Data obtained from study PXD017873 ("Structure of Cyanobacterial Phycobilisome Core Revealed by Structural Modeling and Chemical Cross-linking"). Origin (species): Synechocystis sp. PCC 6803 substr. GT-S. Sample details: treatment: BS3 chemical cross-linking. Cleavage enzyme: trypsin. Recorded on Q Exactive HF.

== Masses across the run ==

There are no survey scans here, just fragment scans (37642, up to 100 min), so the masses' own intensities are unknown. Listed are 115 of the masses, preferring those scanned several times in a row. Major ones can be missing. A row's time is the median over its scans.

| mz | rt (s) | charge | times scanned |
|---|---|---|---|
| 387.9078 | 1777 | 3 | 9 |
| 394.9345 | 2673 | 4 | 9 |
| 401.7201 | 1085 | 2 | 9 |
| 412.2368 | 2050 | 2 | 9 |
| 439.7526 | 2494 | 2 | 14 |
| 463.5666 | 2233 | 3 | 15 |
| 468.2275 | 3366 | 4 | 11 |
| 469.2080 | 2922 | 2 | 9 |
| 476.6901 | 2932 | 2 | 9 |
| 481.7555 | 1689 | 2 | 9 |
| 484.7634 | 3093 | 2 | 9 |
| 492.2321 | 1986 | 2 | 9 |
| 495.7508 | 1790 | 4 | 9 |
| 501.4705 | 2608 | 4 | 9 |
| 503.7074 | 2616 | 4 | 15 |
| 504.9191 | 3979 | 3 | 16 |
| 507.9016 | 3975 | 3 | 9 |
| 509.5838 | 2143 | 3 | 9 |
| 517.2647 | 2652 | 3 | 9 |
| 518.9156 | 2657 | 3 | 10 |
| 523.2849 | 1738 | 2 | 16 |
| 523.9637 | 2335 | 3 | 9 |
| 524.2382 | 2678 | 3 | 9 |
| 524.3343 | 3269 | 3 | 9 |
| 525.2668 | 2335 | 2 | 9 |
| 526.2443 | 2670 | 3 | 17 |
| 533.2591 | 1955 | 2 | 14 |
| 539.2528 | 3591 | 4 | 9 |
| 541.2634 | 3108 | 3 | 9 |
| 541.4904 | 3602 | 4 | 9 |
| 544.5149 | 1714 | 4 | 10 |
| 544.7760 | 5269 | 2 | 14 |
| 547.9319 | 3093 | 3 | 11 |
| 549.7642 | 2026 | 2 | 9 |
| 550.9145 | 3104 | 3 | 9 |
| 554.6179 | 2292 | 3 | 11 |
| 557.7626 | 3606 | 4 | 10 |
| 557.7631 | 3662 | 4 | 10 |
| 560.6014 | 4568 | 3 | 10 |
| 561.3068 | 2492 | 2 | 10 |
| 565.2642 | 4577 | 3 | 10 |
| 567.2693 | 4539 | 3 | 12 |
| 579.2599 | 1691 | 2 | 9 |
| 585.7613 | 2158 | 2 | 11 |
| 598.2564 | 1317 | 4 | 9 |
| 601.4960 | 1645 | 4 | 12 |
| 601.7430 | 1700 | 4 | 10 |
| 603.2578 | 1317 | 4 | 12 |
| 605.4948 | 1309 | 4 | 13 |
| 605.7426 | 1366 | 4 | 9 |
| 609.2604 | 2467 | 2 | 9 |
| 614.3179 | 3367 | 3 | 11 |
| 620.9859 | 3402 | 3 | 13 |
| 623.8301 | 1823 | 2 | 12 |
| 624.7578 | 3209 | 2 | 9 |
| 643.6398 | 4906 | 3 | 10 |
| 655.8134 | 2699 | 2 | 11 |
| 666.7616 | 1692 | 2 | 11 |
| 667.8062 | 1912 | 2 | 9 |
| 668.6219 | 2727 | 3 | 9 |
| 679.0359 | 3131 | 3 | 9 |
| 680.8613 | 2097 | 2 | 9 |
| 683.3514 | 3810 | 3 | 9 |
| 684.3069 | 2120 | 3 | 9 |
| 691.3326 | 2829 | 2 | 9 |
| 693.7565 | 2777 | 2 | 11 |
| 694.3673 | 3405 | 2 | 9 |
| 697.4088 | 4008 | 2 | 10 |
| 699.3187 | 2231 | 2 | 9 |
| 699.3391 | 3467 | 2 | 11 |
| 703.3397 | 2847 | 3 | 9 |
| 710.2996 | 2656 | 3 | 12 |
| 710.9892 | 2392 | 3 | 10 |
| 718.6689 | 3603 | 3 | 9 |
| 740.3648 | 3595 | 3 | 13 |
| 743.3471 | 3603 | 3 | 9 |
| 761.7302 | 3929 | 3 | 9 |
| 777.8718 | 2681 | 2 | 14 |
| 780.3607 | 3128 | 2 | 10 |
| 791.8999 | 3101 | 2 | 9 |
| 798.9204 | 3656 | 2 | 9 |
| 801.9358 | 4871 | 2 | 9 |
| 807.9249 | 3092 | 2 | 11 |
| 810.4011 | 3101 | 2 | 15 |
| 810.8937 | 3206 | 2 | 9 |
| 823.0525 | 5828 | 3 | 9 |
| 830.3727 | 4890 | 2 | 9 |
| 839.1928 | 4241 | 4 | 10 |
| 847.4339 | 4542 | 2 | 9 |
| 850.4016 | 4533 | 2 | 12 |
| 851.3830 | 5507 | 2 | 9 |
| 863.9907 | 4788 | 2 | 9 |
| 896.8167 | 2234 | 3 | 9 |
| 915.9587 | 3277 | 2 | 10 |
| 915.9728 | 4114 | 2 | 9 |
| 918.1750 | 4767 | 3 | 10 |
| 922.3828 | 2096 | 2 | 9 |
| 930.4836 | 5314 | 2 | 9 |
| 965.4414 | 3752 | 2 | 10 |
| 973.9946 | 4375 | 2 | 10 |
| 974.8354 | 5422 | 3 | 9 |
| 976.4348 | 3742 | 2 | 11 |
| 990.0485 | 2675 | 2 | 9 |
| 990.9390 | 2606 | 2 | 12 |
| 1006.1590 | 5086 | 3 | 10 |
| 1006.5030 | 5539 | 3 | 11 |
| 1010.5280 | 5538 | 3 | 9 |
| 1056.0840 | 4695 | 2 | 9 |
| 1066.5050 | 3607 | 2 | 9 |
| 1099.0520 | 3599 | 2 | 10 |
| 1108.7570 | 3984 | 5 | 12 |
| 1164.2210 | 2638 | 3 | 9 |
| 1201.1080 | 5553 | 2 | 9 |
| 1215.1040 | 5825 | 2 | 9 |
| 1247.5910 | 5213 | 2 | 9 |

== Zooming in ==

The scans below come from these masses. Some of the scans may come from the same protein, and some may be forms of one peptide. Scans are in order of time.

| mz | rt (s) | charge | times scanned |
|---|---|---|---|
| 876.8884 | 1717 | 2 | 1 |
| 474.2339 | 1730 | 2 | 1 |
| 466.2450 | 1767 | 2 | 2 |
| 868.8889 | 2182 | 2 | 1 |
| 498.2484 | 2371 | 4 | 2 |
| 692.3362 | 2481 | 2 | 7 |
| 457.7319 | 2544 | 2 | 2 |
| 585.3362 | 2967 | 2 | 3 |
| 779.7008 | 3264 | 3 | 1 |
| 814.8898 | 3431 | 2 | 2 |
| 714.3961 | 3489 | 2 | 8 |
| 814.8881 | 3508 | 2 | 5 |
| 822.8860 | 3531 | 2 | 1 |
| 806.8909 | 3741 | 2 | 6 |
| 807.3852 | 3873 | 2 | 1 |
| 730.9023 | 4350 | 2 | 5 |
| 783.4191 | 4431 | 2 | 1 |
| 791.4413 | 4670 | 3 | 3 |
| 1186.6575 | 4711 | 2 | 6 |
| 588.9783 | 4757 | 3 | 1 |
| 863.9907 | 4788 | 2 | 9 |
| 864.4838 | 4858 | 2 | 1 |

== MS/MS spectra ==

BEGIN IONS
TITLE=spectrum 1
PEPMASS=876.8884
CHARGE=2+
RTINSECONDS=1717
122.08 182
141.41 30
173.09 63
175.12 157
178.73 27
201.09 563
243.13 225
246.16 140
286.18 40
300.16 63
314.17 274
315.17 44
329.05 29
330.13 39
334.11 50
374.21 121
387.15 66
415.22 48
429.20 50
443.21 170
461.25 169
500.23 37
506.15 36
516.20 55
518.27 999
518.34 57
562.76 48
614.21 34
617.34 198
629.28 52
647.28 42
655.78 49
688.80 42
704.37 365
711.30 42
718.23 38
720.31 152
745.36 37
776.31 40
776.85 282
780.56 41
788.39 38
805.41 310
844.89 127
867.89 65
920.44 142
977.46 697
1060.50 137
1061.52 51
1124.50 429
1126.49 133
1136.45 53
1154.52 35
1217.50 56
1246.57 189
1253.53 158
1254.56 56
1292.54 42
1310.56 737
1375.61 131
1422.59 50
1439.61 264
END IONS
Call: AEIEGEM[Oxidation]GDTSVGSQAR (prob. 0.99)
From: Protein RecA (recA, P74737)
Interpreted peaks: 175.12 -> y1 +R | 246.16 -> y2 +A | 374.21 -> y3 +Q | 461.25 -> y4 +S | 518.27 -> y5 +G | 617.34 -> y6 +V | 704.37 -> y7 +S | 805.41 -> y8 +T | 920.44 -> y9 +D | 977.46 -> y10 +G | 1124.50 -> y11 +M[Oxidation] | 562.76 -> y11^2 | 1253.53 -> y12 +E | 1310.56 -> y13 +G | 655.78 -> y13^2 | 1439.61 -> y14 +E | 720.31 -> y14^2 | 776.85 -> y15^2 +I | 201.09 -> b2 +AE | 314.17 -> b3 +I | 443.21 -> b4 +E | 500.23 -> b5 +G | 629.28 -> b6 +E | 776.31 -> b7 +M[Oxidation] | 1136.45 -> b11 | 1292.54 -> b13 +VG | 788.39 -> y8-NH3 | 1060.50 -> y11-CH4SO | 1246.57 -> y13-CH4SO | 647.28 -> y13-NH3^2 | 1375.61 -> y14-CH4SO | 1422.59 -> y14-NH3 | 711.30 -> y14-H2O^2 | 1217.50 -> b12-H2O | 173.09 -> a2 | 286.18 -> a3 | 415.22 -> a4 | 844.89 -> precursor-CH4SO^2 | 867.89 -> precursor-H2O^2 | 243.13 -> int EI | 300.16 -> int IEG | 334.11 -> int GEM[Oxidation] | 429.20 -> int EIEG

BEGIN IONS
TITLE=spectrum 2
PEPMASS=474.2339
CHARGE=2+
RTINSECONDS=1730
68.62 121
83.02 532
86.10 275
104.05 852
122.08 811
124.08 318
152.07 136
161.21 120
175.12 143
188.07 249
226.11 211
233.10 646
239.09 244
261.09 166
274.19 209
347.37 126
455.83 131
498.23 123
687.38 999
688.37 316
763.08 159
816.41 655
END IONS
Call: MEGNLEVR (prob. 0.95)
From: Bacterioferritin BfrB (bfrB, P73287)
Interpreted peaks: 175.12 -> y1 +R | 274.19 -> y2 +V | 687.38 -> y6 | 816.41 -> y7 +E | 261.09 -> b2 +ME | 233.10 -> a2 | 86.10 -> imm L/I | 104.05 -> imm M

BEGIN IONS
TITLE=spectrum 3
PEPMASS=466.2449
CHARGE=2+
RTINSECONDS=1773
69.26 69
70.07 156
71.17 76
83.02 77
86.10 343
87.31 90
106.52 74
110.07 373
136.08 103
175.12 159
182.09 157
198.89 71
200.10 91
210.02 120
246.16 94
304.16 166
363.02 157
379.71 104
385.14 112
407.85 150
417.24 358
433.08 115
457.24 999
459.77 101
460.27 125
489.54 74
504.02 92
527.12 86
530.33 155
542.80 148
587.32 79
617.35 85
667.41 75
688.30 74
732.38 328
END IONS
Call: QADSLIER (prob. 0.99)
From: Bacterioferritin BfrB (bfrB, P73287)
Interpreted peaks: 175.12 -> y1 +R | 304.16 -> y2 +E | 417.24 -> y3 +I | 530.33 -> y4 +L | 617.35 -> y5 +S | 732.38 -> y6 +D | 200.10 -> b2 +QA | 182.09 -> b2-H2O | 385.14 -> b4-NH3 | 457.24 -> precursor-H2O^2 | 86.10 -> imm L/I

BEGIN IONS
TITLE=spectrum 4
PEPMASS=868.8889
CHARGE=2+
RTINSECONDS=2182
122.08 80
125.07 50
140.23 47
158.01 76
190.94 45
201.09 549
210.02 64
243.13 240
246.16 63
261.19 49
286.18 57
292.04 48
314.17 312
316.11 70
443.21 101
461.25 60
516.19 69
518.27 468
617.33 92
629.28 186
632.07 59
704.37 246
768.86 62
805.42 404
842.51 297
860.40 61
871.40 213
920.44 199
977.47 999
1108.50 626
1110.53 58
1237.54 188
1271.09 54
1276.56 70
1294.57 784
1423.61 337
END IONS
Relative to scan 1, the neutral mass is about 16.00 Da lighter. Recurring here: that scan's y2, y4, y5, y6, y7, y8, y9 and y10. Shifted by that mass, divided by the ion's charge: scan 1's y11 to 1108.50, y12 to 1237.54, y13 to 1294.57, y14 to 1423.61, y15^2 to 768.86.
Call: AEIEGEMGDTSVGSQAR (prob. 0.99)
From: Protein RecA (recA, P74737)
Interpreted peaks: 246.16 -> y2 +AR | 461.25 -> y4 +SQ | 518.27 -> y5 +G | 617.33 -> y6 +V | 704.37 -> y7 +S | 805.42 -> y8 +T | 920.44 -> y9 +D | 977.47 -> y10 +G | 1108.50 -> y11 +M | 1237.54 -> y12 +E | 1294.57 -> y13 +G | 1423.61 -> y14 +E | 768.86 -> y15^2 +I | 201.09 -> b2 +AE | 314.17 -> b3 +I | 443.21 -> b4 +E | 629.28 -> b6 +GE | 1276.56 -> y13-H2O | 286.18 -> a3 | 243.13 -> int EI | 316.11 -> int EGE

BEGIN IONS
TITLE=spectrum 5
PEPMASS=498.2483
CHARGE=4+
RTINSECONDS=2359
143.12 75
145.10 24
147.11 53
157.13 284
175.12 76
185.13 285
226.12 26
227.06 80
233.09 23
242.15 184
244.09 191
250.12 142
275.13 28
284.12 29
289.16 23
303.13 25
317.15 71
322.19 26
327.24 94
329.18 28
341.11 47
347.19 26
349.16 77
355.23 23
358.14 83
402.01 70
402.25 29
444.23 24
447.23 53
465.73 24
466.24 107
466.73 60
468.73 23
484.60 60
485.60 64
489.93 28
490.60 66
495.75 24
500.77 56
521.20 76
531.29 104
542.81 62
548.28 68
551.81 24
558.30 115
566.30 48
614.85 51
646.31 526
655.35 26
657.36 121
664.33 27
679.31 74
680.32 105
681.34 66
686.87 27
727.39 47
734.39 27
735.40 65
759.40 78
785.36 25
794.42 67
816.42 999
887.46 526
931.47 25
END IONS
Call: YLEENPEIAATIDQ[Deamidated]QVR (prob. 0.80) or YLEENPEIAATIDQQ[Deamidated]VR (prob. 0.05)
Same sequence; the site is what is uncertain.
From: Protein RecA (recA, P74737)
Interpreted peaks for the leading candidate: 175.12 -> y1 +R | 402.25 -> y3 +QV | 531.29 -> y4 +Q[Deamidated] | 646.31 -> y5 +D | 759.40 -> y6 +I | 931.47 -> y8 +AT | 466.24 -> y8^2 | 558.30 -> y10^2 +IA

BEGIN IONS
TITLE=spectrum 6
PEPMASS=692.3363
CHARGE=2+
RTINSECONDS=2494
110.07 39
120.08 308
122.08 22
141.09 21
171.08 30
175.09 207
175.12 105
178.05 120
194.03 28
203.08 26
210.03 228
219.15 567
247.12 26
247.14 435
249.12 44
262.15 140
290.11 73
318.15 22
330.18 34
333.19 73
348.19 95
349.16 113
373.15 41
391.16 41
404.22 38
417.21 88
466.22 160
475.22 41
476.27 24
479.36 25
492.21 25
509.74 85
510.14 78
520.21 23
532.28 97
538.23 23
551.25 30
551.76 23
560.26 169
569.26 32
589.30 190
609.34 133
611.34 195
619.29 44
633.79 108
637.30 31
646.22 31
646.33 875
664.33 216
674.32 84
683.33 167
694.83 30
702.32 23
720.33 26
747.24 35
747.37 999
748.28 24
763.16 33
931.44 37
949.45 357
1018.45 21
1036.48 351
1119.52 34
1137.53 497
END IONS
Call: no confident match

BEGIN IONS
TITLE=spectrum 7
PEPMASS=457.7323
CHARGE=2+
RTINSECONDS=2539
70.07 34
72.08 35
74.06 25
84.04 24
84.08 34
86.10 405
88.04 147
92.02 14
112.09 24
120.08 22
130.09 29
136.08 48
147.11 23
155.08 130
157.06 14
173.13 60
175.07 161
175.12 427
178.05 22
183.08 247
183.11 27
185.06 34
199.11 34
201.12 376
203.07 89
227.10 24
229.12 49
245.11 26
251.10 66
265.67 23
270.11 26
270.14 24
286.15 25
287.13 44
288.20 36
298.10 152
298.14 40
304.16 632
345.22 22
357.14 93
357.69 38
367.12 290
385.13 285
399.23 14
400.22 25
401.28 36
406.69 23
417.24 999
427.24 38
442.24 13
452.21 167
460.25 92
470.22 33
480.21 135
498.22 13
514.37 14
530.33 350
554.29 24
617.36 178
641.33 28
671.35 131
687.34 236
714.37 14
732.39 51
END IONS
Compared with scan 3, the neutral mass is about 17.03 Da lighter. Shared peaks include that scan's y1, y2, y3, y4, y5 and y6. Shifted by that mass: scan 3's b2 to 183.08.
Call: [Gln->pyro-Glu]-QADSLIER (prob. 0.99)
From: Bacterioferritin BfrB (bfrB, P73287)
Interpreted peaks: 175.12 -> y1 +R | 304.16 -> y2 +E | 417.24 -> y3 +I | 530.33 -> y4 +L | 265.67 -> y4^2 | 617.36 -> y5 +S | 732.39 -> y6 +D | 183.08 -> b2 +[Gln->pyro-Glu]-QA | 298.10 -> b3 +D | 385.13 -> b4 +S | 498.22 -> b5 +L | 286.15 -> y2-H2O | 287.13 -> y2-NH3 | 399.23 -> y3-H2O | 400.22 -> y3-NH3 | 714.37 -> y6-H2O | 357.69 -> y6-H2O^2 | 367.12 -> b4-H2O | 480.21 -> b5-H2O | 84.04 -> a1 | 155.08 -> a2 | 270.11 -> a3 | 357.14 -> a4 | 470.22 -> a5 | 173.13 -> int SL-CO | 175.07 -> int DS-CO | 183.11 -> int SL-H2O | 185.06 -> int DS-H2O | 201.12 -> int SL | 203.07 -> int DS | 86.10 -> imm L/I | 88.04 -> imm D | 112.09 -> imm R-NH3

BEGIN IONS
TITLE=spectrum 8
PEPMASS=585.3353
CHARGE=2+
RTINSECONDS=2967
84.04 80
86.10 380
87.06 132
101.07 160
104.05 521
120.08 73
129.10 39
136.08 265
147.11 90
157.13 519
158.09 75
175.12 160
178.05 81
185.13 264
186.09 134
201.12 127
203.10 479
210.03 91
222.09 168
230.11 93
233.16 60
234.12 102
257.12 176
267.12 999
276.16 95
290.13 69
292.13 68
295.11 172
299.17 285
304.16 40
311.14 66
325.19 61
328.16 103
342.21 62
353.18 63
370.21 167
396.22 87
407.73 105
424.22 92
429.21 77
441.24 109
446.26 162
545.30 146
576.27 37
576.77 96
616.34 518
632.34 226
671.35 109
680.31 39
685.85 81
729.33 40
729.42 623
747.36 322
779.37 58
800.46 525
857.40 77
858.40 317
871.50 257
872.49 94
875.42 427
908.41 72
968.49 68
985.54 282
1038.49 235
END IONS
Call: ALNAALAQIER (prob. 0.99)
From: Protein RecA (recA, P74737)
Interpreted peaks: 175.12 -> y1 +R | 304.16 -> y2 +E | 545.30 -> y4 +QI | 616.34 -> y5 +A | 729.42 -> y6 +L | 800.46 -> y7 +A | 871.50 -> y8 +A | 985.54 -> y9 +N | 185.13 -> b2 +AL | 299.17 -> b3 +N | 370.21 -> b4 +A | 441.24 -> b5 +A | 158.09 -> y1-NH3 | 353.18 -> b4-NH3 | 424.22 -> b5-NH3 | 157.13 -> a2 | 342.21 -> a4 | 257.12 -> int NAA | 84.04 -> imm E-H2O | 86.10 -> imm L/I | 87.06 -> imm N | 101.07 -> imm Q
Apparently also in the isolation window: MYQDWGLEK [z=2] - 147.11 -> y1 | 276.16 -> y2 | 295.11 -> b2 | 446.26 -> y4 | 632.34 -> y5 | 747.36 -> y6 | 875.42 -> y7 | 1038.49 -> y8

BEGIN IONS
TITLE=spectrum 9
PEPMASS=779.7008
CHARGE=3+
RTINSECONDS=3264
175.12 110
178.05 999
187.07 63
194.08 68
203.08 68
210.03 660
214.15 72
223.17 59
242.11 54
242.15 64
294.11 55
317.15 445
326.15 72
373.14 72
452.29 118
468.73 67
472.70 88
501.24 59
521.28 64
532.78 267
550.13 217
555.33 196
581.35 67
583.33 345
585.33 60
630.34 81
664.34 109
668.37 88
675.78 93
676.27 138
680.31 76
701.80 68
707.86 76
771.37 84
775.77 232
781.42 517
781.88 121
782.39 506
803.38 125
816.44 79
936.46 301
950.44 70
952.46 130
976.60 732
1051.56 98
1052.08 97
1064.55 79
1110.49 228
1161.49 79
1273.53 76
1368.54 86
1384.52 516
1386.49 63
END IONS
Call: RPDIVSPGGNAYGEEMTATCLR (prob. 0.80)
From: Allophycocyanin alpha chain (apcA, Q01951), if the peptide is right
Interpreted peaks: 175.12 -> y1 +R | 664.34 -> y6 | 1110.49 -> y10 | 1273.53 -> y11 +Y | 581.35 -> b5 | 668.37 -> b6 +S | 1064.55 -> b11 | 532.78 -> b11^2

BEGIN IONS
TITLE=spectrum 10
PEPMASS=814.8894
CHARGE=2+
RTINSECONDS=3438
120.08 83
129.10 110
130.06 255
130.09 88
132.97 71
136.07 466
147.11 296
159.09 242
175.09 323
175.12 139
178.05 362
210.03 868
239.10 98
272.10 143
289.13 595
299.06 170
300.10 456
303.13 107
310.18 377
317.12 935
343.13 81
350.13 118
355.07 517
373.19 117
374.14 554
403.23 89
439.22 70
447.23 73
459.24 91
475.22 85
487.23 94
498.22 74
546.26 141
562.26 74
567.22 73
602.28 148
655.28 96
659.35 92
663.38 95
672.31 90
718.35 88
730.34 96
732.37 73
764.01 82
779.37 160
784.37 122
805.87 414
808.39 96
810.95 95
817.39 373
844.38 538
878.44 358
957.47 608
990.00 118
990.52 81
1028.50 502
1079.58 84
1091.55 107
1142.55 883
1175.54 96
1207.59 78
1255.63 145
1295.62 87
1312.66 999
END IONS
Call: NW[Oxidation]GLNALNQYEYK (prob. 0.75)
From: Bacterioferritin BfrB (bfrB, P73287), if the peptide is right
Interpreted peaks: 147.11 -> y1 +K | 310.18 -> y2 +Y | 439.22 -> y3 +E | 602.28 -> y4 +Y | 730.34 -> y5 +Q | 844.38 -> y6 +N | 957.47 -> y7 +L | 1028.50 -> y8 +A | 1142.55 -> y9 +N | 1255.63 -> y10 +L | 1312.66 -> y11 +G | 317.12 -> b2 +NW[Oxidation] | 374.14 -> b3 +G | 487.23 -> b4 +L | 672.31 -> b6 +NA | 129.10 -> y1-H2O | 130.09 -> y1-NH3 | 1295.62 -> y11-NH3 | 300.10 -> b2-NH3 | 655.28 -> b6-NH3 | 289.13 -> a2 | 459.24 -> a4 | 373.19 -> int W[Oxidation]GL | 136.07 -> imm Y | 159.09 -> imm W

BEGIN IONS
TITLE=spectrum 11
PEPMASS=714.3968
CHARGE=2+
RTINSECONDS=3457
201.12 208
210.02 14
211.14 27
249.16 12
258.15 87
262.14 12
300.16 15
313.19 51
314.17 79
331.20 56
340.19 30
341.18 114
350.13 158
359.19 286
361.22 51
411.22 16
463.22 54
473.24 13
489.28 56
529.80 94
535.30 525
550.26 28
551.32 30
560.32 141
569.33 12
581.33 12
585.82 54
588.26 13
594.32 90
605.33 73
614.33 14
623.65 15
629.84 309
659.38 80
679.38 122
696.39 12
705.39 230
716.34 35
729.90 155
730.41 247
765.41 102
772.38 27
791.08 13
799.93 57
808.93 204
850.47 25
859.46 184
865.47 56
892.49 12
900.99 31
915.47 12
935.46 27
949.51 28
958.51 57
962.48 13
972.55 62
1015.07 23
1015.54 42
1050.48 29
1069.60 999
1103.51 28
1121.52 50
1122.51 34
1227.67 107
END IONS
Call: SLGTPIEAVAQSVR (prob. 0.99)
From: Allophycocyanin alpha chain (apcA, Q01951)
Interpreted peaks: 361.22 -> y3 +SVR | 489.28 -> y4 +Q | 560.32 -> y5 +A | 659.38 -> y6 +V | 859.46 -> y8 +EA | 972.55 -> y9 +I | 1069.60 -> y10 +P | 535.30 -> y10^2 | 585.82 -> y11^2 +T | 1227.67 -> y12 +G | 614.33 -> y12^2 | 201.12 -> b2 +SL | 258.15 -> b3 +G | 359.19 -> b4 +T | 569.33 -> b6 +PI | 605.33 -> y12-H2O^2 | 341.18 -> b4-H2O | 551.32 -> b6-H2O | 850.47 -> b9-H2O | 331.20 -> a4 | 705.39 -> precursor-H2O^2 | 211.14 -> int PI | 300.16 -> int EAV | 314.17 -> int IEA | 340.19 -> int PIE | 411.22 -> int PIEA | 581.33 -> int PIEAVA

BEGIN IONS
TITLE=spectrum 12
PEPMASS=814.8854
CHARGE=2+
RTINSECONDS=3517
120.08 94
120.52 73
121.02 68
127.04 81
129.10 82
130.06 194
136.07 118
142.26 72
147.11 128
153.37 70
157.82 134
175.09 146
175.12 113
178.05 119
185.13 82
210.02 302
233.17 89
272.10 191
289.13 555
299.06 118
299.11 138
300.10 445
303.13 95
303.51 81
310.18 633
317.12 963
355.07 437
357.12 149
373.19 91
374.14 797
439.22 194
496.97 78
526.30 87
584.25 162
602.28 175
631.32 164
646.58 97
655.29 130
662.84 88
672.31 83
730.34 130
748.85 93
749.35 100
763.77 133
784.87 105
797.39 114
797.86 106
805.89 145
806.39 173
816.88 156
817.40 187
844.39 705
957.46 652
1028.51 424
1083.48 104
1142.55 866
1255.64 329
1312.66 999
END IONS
Call: NW[Oxidation]GLNALNQYEYK (prob. 0.75)
From: Bacterioferritin BfrB (bfrB, P73287), if the peptide is right
Interpreted peaks: 147.11 -> y1 +K | 310.18 -> y2 +Y | 439.22 -> y3 +E | 602.28 -> y4 +Y | 730.34 -> y5 +Q | 844.39 -> y6 +N | 957.46 -> y7 +L | 1028.51 -> y8 +A | 1142.55 -> y9 +N | 1255.64 -> y10 +L | 1312.66 -> y11 +G | 317.12 -> b2 +NW[Oxidation] | 374.14 -> b3 +G | 672.31 -> b6 +LNA | 129.10 -> y1-H2O | 748.85 -> y12-H2O^2 | 749.35 -> y12-NH3^2 | 299.11 -> b2-H2O | 300.10 -> b2-NH3 | 357.12 -> b3-NH3 | 584.25 -> b5-NH3 | 655.29 -> b6-NH3 | 289.13 -> a2 | 805.89 -> precursor-H2O^2 | 185.13 -> int AL | 373.19 -> int W[Oxidation]GL | 136.07 -> imm Y | 806.39 -> precursor-H2O^2+i

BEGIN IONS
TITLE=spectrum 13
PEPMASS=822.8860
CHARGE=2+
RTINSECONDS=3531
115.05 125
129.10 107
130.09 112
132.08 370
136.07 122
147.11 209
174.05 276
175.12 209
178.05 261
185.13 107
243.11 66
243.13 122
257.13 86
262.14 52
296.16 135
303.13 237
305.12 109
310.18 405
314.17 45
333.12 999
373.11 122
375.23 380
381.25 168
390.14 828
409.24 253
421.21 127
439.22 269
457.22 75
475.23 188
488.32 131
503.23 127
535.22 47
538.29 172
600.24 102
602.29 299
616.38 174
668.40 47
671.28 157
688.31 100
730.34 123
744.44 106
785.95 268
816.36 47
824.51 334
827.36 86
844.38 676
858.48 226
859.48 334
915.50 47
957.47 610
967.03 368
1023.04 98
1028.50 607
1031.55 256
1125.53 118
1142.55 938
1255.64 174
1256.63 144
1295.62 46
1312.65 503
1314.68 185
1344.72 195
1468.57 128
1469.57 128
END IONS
Call: NW[Dioxidation]GLNALNQYEYK (prob. 0.90)
From: Bacterioferritin BfrB (bfrB, P73287)
Interpreted peaks: 147.11 -> y1 +K | 310.18 -> y2 +Y | 439.22 -> y3 +E | 602.29 -> y4 +Y | 730.34 -> y5 +Q | 844.38 -> y6 +N | 957.47 -> y7 +L | 1028.50 -> y8 +A | 1142.55 -> y9 +N | 1255.64 -> y10 +L | 1312.65 -> y11 +G | 333.12 -> b2 +NW[Dioxidation] | 390.14 -> b3 +G | 503.23 -> b4 +L | 688.31 -> b6 +NA | 129.10 -> y1-H2O | 130.09 -> y1-NH3 | 421.21 -> y3-H2O | 827.36 -> y6-NH3 | 1125.53 -> y9-NH3 | 1295.62 -> y11-NH3 | 373.11 -> b3-NH3 | 600.24 -> b5-NH3 | 671.28 -> b6-NH3 | 305.12 -> a2 | 475.23 -> a4 | 185.13 -> int AL | 243.11 -> int NQ | 535.22 -> int NQYE | 136.07 -> imm Y

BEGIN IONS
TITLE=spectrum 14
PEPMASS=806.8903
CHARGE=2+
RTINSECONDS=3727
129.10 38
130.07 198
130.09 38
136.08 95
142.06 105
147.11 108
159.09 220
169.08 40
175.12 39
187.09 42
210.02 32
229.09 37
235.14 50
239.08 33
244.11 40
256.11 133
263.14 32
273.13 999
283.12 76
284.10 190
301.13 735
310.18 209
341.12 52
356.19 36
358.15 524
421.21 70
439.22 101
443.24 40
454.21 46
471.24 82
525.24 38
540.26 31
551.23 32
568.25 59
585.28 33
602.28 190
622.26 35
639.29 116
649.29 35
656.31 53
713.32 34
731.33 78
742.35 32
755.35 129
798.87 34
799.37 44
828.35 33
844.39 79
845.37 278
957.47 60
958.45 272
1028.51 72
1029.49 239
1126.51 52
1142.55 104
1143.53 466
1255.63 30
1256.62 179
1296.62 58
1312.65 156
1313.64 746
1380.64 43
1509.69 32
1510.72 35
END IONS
Compared with scan 13, the neutral mass is about 31.99 Da lighter. Recurring here: scan 13's y3, y4, y6, y7, y8, y9, y10 and y11. Moved by the same mass: scan 13's b2 to 301.13, b3 to 358.15, b4 to 471.24, b6 to 656.31.
Call: NWGLNALNQYEYK (prob. 0.99)
From: Bacterioferritin BfrB (bfrB, P73287)
Interpreted peaks: 147.11 -> y1 +K | 310.18 -> y2 +Y | 439.22 -> y3 +E | 602.28 -> y4 +Y | 844.39 -> y6 +NQ | 957.47 -> y7 +L | 1028.51 -> y8 +A | 1142.55 -> y9 +N | 1255.63 -> y10 +L | 1312.65 -> y11 +G | 301.13 -> b2 +NW | 358.15 -> b3 +G | 471.24 -> b4 +L | 585.28 -> b5 +N | 656.31 -> b6 +A | 129.10 -> y1-H2O | 130.09 -> y1-NH3 | 421.21 -> y3-H2O | 283.12 -> b2-H2O | 284.10 -> b2-NH3 | 341.12 -> b3-NH3 | 454.21 -> b4-NH3 | 568.25 -> b5-NH3 | 639.29 -> b6-NH3 | 273.13 -> a2 | 443.24 -> a4 | 244.11 -> int WG | 356.19 -> int LNQ | 136.08 -> imm Y | 159.09 -> imm W

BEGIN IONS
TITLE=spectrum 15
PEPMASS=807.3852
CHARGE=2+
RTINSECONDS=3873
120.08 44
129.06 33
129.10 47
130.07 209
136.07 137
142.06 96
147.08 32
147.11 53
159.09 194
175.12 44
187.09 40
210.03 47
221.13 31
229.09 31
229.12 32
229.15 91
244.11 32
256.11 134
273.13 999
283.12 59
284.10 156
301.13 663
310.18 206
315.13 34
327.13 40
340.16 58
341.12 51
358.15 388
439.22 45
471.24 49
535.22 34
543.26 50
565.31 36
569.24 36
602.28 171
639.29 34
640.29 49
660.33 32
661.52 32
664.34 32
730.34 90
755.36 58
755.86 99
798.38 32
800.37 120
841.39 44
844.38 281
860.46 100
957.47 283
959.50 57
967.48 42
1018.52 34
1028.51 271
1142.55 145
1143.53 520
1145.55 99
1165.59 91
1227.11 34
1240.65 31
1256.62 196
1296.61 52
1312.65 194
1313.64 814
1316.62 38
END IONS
Against scan 14, this peptide measures about 0.99 Da heavier. Shared peaks include that scan's b4, y1, y2, y3, y4, y6, y7 and y8. Moved by the same mass: that scan's y9 to 1143.53, y10 to 1256.62, y11 to 1313.64.
Call: NWGLN[Deamidated]ALNQYEYK (prob. 0.99)
From: Bacterioferritin BfrB (bfrB, P73287)
Interpreted peaks: 147.11 -> y1 +K | 310.18 -> y2 +Y | 439.22 -> y3 +E | 602.28 -> y4 +Y | 730.34 -> y5 +Q | 844.38 -> y6 +N | 957.47 -> y7 +L | 1028.51 -> y8 +A | 1143.53 -> y9 +N[Deamidated] | 1256.62 -> y10 +L | 1313.64 -> y11 +G | 301.13 -> b2 +NW | 358.15 -> b3 +G | 471.24 -> b4 +L | 129.10 -> y1-H2O | 1296.61 -> y11-NH3 | 283.12 -> b2-H2O | 284.10 -> b2-NH3 | 341.12 -> b3-NH3 | 639.29 -> b6-H2O | 273.13 -> a2 | 798.38 -> precursor-H2O^2 | 229.12 -> int LN[Deamidated] | 244.11 -> int WG | 136.07 -> imm Y | 159.09 -> imm W

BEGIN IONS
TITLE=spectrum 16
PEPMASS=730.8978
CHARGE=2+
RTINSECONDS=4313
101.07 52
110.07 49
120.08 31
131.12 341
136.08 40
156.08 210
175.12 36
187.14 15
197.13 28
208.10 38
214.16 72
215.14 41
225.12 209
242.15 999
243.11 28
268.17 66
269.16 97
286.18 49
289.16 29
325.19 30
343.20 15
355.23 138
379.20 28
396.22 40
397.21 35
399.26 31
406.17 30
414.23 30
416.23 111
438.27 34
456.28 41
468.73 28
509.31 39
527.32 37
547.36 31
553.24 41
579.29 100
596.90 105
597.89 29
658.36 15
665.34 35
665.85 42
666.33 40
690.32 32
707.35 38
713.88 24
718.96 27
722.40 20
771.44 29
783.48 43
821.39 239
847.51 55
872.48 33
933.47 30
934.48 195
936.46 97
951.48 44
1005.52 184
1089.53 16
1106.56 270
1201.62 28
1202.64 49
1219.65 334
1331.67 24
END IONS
Call: LQLTAINQYFLH (prob. 0.99)
From: Bacterioferritin BfrB (bfrB, P73287)
Interpreted peaks: 156.08 -> y1 +H | 269.16 -> y2 +L | 416.23 -> y3 +F | 579.29 -> y4 +Y | 707.35 -> y5 +Q | 821.39 -> y6 +N | 934.48 -> y7 +I | 1005.52 -> y8 +A | 1106.56 -> y9 +T | 1219.65 -> y10 +L | 242.15 -> b2 +LQ | 355.23 -> b3 +L | 456.28 -> b4 +T | 527.32 -> b5 +A | 690.32 -> y5-NH3 | 1089.53 -> y9-NH3 | 665.85 -> y11-NH3^2 | 225.12 -> b2-NH3 | 438.27 -> b4-H2O | 509.31 -> b5-H2O | 214.16 -> a2 | 187.14 -> int LT-CO | 197.13 -> int LT-H2O | 215.14 -> int LT | 243.11 -> int NQ | 268.17 -> int LTA-H2O | 286.18 -> int LTA | 325.19 -> int QLT-H2O | 343.20 -> int QLT | 399.26 -> int LTAI | 406.17 -> int NQY | 414.23 -> int QLTA | 101.07 -> imm Q | 110.07 -> imm H | 120.08 -> imm F | 136.08 -> imm Y

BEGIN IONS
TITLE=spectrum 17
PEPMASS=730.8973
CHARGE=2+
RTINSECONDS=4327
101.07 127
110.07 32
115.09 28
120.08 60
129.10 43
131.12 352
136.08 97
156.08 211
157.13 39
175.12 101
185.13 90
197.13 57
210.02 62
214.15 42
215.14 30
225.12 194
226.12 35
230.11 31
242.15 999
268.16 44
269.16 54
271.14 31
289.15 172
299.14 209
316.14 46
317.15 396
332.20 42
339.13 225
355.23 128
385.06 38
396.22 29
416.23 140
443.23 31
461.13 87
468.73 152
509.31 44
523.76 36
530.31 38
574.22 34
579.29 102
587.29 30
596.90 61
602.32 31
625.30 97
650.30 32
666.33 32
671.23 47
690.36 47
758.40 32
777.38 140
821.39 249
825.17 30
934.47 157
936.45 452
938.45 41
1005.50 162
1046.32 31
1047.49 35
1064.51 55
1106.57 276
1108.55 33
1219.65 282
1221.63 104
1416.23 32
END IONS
The same precursor as scan 16 and at about the same time. Recurring here: scan 16's y2, y3, y4, y6, y7, y8, y9 and y10.
Call: LQLTAINQYFLH (prob. 0.99)
From: Bacterioferritin BfrB (bfrB, P73287)
Interpreted peaks: 156.08 -> y1 +H | 269.16 -> y2 +L | 416.23 -> y3 +F | 579.29 -> y4 +Y | 821.39 -> y6 +NQ | 934.47 -> y7 +I | 1005.50 -> y8 +A | 1106.57 -> y9 +T | 1219.65 -> y10 +L | 242.15 -> b2 +LQ | 355.23 -> b3 +L | 225.12 -> b2-NH3 | 509.31 -> b5-H2O | 214.15 -> a2 | 157.13 -> int AI-CO | 185.13 -> int AI | 197.13 -> int LT-H2O | 215.14 -> int LT | 101.07 -> imm Q | 110.07 -> imm H | 120.08 -> imm F | 136.08 -> imm Y

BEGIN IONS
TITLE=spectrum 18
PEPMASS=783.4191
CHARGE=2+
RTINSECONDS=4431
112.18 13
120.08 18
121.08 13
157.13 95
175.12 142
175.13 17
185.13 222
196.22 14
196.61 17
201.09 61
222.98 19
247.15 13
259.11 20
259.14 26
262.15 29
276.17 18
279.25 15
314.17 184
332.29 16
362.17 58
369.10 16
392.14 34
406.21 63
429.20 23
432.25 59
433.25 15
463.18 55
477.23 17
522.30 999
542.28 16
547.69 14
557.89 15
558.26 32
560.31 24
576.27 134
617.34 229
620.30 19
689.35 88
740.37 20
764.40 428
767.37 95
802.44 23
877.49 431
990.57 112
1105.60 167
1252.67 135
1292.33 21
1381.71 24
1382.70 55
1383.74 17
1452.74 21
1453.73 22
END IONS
Call: IAEFDIIFGQGISR (prob. 0.99)
From: Protein RecA (recA, P74737)
Interpreted peaks: 175.12 -> y1 +R | 262.15 -> y2 +S | 432.25 -> y4 +GI | 560.31 -> y5 +Q | 617.34 -> y6 +G | 764.40 -> y7 +F | 877.49 -> y8 +I | 990.57 -> y9 +I | 1105.60 -> y10 +D | 1252.67 -> y11 +F | 1381.71 -> y12 +E | 1452.74 -> y13 +A | 185.13 -> b2 +IA | 314.17 -> b3 +E | 576.27 -> b5 +FD | 689.35 -> b6 +I | 802.44 -> b7 +I | 558.26 -> b5-H2O | 157.13 -> a2 | 201.09 -> int AE | 392.14 -> int EFD | 463.18 -> int AEFD | 120.08 -> imm F

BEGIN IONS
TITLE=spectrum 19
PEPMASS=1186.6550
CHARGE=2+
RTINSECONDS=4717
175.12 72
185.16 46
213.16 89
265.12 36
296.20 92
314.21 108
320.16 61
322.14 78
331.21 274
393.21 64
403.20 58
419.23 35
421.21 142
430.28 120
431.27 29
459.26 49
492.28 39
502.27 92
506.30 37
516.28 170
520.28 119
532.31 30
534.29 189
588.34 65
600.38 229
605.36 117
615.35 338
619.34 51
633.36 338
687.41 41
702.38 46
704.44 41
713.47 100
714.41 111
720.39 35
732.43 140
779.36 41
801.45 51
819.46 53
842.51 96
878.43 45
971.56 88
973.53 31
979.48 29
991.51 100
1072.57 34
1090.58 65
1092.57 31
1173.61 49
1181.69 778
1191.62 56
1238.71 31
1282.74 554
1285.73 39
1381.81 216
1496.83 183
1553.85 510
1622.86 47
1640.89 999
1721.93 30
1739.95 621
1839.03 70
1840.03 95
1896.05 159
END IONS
Call: LVTYGVVSGDVTPIEEIGLVGVR (prob. 0.99)
From: Allophycocyanin alpha chain (apcA, Q01951)
Interpreted peaks: 175.12 -> y1 +R | 331.21 -> y3 +GV | 430.28 -> y4 +V | 600.38 -> y6 +GL | 713.47 -> y7 +I | 842.51 -> y8 +E | 971.56 -> y9 +E | 1181.69 -> y11 +PI | 1282.74 -> y12 +T | 1381.81 -> y13 +V | 1496.83 -> y14 +D | 1553.85 -> y15 +G | 1640.89 -> y16 +S | 1739.95 -> y17 +V | 1839.03 -> y18 +V | 1896.05 -> y19 +G | 213.16 -> b2 +LV | 314.21 -> b3 +T | 534.29 -> b5 +YG | 633.36 -> b6 +V | 732.43 -> b7 +V | 819.46 -> b8 +S | 991.51 -> b10 +GD | 1090.58 -> b11 +V | 1191.62 -> b12 +T | 1622.86 -> y16-H2O | 1721.93 -> y17-H2O | 296.20 -> b3-H2O | 459.26 -> b4-H2O | 516.28 -> b5-H2O | 615.35 -> b6-H2O | 801.45 -> b8-H2O | 1072.57 -> b11-H2O | 1173.61 -> b12-H2O | 185.16 -> a2 | 605.36 -> a6 | 704.44 -> a7 | 265.12 -> int TY | 320.16 -> int YGV | 322.14 -> int TYG | 419.23 -> int YGVV | 421.21 -> int VTYG | 1840.03 -> y18+i

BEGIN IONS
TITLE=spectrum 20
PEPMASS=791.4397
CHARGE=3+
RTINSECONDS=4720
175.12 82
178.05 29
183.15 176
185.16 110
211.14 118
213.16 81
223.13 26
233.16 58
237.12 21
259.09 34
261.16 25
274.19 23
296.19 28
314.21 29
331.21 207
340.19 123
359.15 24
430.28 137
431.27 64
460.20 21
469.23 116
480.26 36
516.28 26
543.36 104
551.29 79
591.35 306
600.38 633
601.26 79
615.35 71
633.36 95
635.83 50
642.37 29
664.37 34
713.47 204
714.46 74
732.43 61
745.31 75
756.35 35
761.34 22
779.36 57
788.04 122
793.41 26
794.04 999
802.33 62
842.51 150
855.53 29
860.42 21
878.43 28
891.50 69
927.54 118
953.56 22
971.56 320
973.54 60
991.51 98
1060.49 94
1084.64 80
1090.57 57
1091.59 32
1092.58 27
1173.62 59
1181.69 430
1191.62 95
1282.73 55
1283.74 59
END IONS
Same neutral mass as scan 19, at another charge and at about the same time. The peaks in common include that scan's y3, y4, y6, y7, y8, y9, y11 and y12.
Call: LVTYGVVSGDVTPIEEIGLVGVR (prob. 0.99)
From: Allophycocyanin alpha chain (apcA, Q01951)
Interpreted peaks: 175.12 -> y1 +R | 274.19 -> y2 +V | 331.21 -> y3 +G | 430.28 -> y4 +V | 543.36 -> y5 +L | 600.38 -> y6 +G | 713.47 -> y7 +I | 842.51 -> y8 +E | 971.56 -> y9 +E | 1084.64 -> y10 +I | 1181.69 -> y11 +P | 591.35 -> y11^2 | 1282.73 -> y12 +T | 213.16 -> b2 +LV | 314.21 -> b3 +T | 633.36 -> b6 +YGV | 732.43 -> b7 +V | 991.51 -> b10 +SGD | 1090.57 -> b11 +V | 1191.62 -> b12 +T | 296.19 -> b3-H2O | 516.28 -> b5-H2O | 615.35 -> b6-H2O | 1173.62 -> b12-H2O | 185.16 -> a2 | 183.15 -> int PI-CO | 211.14 -> int PI | 259.09 -> int EE | 340.19 -> int PIE | 359.15 -> int VSGD | 469.23 -> int PIEE | 1283.74 -> y12+i

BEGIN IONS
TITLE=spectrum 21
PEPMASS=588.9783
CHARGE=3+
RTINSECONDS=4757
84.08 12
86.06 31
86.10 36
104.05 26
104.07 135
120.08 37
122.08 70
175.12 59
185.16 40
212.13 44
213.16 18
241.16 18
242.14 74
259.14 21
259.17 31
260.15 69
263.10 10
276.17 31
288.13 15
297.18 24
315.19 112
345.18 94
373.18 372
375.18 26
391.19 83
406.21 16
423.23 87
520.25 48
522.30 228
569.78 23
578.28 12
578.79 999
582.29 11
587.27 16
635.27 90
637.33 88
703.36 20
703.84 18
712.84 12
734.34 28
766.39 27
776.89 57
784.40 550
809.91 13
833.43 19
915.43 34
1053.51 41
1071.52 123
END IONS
Call: none found

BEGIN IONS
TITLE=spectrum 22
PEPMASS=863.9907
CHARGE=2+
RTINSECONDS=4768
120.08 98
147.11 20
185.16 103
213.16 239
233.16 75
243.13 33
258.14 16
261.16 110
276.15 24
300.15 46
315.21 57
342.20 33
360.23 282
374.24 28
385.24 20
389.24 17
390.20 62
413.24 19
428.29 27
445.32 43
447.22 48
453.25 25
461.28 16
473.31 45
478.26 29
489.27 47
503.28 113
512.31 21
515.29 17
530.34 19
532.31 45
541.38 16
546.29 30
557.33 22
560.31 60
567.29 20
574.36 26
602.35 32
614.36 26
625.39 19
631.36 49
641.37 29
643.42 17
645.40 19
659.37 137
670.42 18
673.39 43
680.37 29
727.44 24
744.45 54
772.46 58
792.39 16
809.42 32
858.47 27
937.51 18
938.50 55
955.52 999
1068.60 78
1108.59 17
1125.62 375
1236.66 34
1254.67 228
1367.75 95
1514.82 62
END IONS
Call: VLFLEGLPNLQNLEK (prob. 0.99)
From: Bacterioferritin BfrB (bfrB, P73287)
Interpreted peaks: 147.11 -> y1 +K | 276.15 -> y2 +E | 389.24 -> y3 +L | 503.28 -> y4 +N | 858.47 -> y7 +NLQ | 955.52 -> y8 +P | 478.26 -> y8^2 | 1068.60 -> y9 +L | 1125.62 -> y10 +G | 1254.67 -> y11 +E | 1367.75 -> y12 +L | 1514.82 -> y13 +F | 213.16 -> b2 +VL | 360.23 -> b3 +F | 473.31 -> b4 +L | 602.35 -> b5 +E | 659.37 -> b6 +G | 772.46 -> b7 +L | 258.14 -> y2-H2O | 937.51 -> y8-H2O | 938.50 -> y8-NH3 | 1108.59 -> y10-NH3 | 1236.66 -> y11-H2O | 641.37 -> b6-H2O | 185.16 -> a2 | 445.32 -> a4 | 574.36 -> a5 | 233.16 -> int LF-CO | 243.13 -> int LE | 261.16 -> int LF | 300.15 -> int LEG | 374.24 -> int LFL | 390.20 -> int FLE | 413.24 -> int LEGL | 447.22 -> int FLEG | 453.25 -> int PNLQ | 567.29 -> int PNLQN | 680.37 -> int PNLQNL | 120.08 -> imm F

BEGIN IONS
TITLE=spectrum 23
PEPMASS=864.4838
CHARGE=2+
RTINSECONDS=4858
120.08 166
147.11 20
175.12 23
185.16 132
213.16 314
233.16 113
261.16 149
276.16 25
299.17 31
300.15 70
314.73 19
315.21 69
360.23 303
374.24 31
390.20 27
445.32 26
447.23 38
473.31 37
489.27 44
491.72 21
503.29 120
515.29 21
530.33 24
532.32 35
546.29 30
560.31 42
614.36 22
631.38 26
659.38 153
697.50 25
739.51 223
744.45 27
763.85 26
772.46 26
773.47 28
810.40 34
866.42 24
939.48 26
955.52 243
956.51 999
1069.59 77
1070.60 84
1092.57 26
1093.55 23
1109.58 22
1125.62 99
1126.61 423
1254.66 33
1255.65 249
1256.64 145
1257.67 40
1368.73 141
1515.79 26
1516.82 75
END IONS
Against scan 22, this peptide measures about 0.99 Da heavier. The peaks in common include that scan's b2, b3, b4, b6, b7, y1, y2 and y4. Shifted by that mass: scan 22's y8 to 956.51, y9 to 1069.59, y10 to 1126.61, y11 to 1255.65, y12 to 1368.73.
Call: VLFLEGLPNLQ[Deamidated]NLEK (prob. 0.55) or VLFLEGLPN[Deamidated]LQNLEK (prob. 0.35)
Same sequence; the site is what is uncertain.
From: Bacterioferritin BfrB (bfrB, P73287)
Interpreted peaks for the leading candidate: 147.11 -> y1 +K | 276.16 -> y2 +E | 503.29 -> y4 +NL | 956.51 -> y8 | 1069.59 -> y9 +L | 1126.61 -> y10 +G | 1255.65 -> y11 +E | 1368.73 -> y12 +L | 1515.79 -> y13 +F | 213.16 -> b2 +VL | 360.23 -> b3 +F | 473.31 -> b4 +L | 659.38 -> b6 +EG | 772.46 -> b7 +L | 939.48 -> y8-NH3 | 1109.58 -> y10-NH3 | 185.16 -> a2 | 445.32 -> a4 | 631.38 -> a6 | 233.16 -> int LF-CO | 261.16 -> int LF | 374.24 -> int LFL | 390.20 -> int FLE | 447.23 -> int FLEG | 120.08 -> imm F | 1070.60 -> y9+i

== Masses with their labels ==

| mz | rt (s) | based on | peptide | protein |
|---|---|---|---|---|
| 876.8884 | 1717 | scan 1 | AEIEGEM[Oxidation]GDTSVGSQAR | recA |
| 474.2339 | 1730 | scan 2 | MEGNLEVR | bfrB |
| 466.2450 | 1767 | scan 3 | QADSLIER | bfrB |
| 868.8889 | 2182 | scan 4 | AEIEGEMGDTSVGSQAR | recA |
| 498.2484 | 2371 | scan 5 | YLEENPEIAATIDQ[Deamidated]QVR (site uncertain) | recA |
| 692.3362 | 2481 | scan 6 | unknown | - |
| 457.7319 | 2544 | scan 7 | [Gln->pyro-Glu]-QADSLIER | bfrB |
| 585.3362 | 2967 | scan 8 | ALNAALAQIER | recA |
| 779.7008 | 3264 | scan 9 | RPDIVSPGGNAYGEEMTATCLR (uncertain) | apcA, if the peptide is right |
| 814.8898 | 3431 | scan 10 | NW[Oxidation]GLNALNQYEYK (uncertain) | bfrB, if the peptide is right |
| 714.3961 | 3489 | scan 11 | SLGTPIEAVAQSVR | apcA |
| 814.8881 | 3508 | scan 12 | NW[Oxidation]GLNALNQYEYK (uncertain) | bfrB, if the peptide is right |
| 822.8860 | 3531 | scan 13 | NW[Dioxidation]GLNALNQYEYK | bfrB |
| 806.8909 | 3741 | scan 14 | NWGLNALNQYEYK | bfrB |
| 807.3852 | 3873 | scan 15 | NWGLN[Deamidated]ALNQYEYK | bfrB |
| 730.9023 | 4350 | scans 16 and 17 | LQLTAINQYFLH | bfrB |
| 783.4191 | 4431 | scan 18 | IAEFDIIFGQGISR | recA |
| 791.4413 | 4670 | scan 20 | LVTYGVVSGDVTPIEEIGLVGVR | apcA |
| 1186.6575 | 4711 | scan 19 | LVTYGVVSGDVTPIEEIGLVGVR | apcA |
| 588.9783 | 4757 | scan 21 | unknown | - |
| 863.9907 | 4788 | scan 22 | VLFLEGLPNLQNLEK | bfrB |
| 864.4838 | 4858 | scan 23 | VLFLEGLPNLQ[Deamidated]NLEK (site uncertain) | bfrB |

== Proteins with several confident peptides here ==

- Scans 1, 4, 5, 8 and 18: 4 peptides of Protein RecA (recA, P74737). These scans cover residues 12-22, 155-171, 260-273 and 311-327 of its 354 residues.
- Scans 2, 3, 7, 13, 14, 15, 16, 17, 22 and 23: 5 peptides of Bacterioferritin BfrB (bfrB, P73287). These scans cover residues 1-8, 17-28, 34-46 and 54-76 of its 157 residues. Scans 10 and 12 may belong here too.
- Scans 11, 19 and 20: 2 peptides of Allophycocyanin alpha chain (apcA, Q01951). These scans cover residues 91-113 and 118-131 of its 161 residues. Scan 9 may belong here too.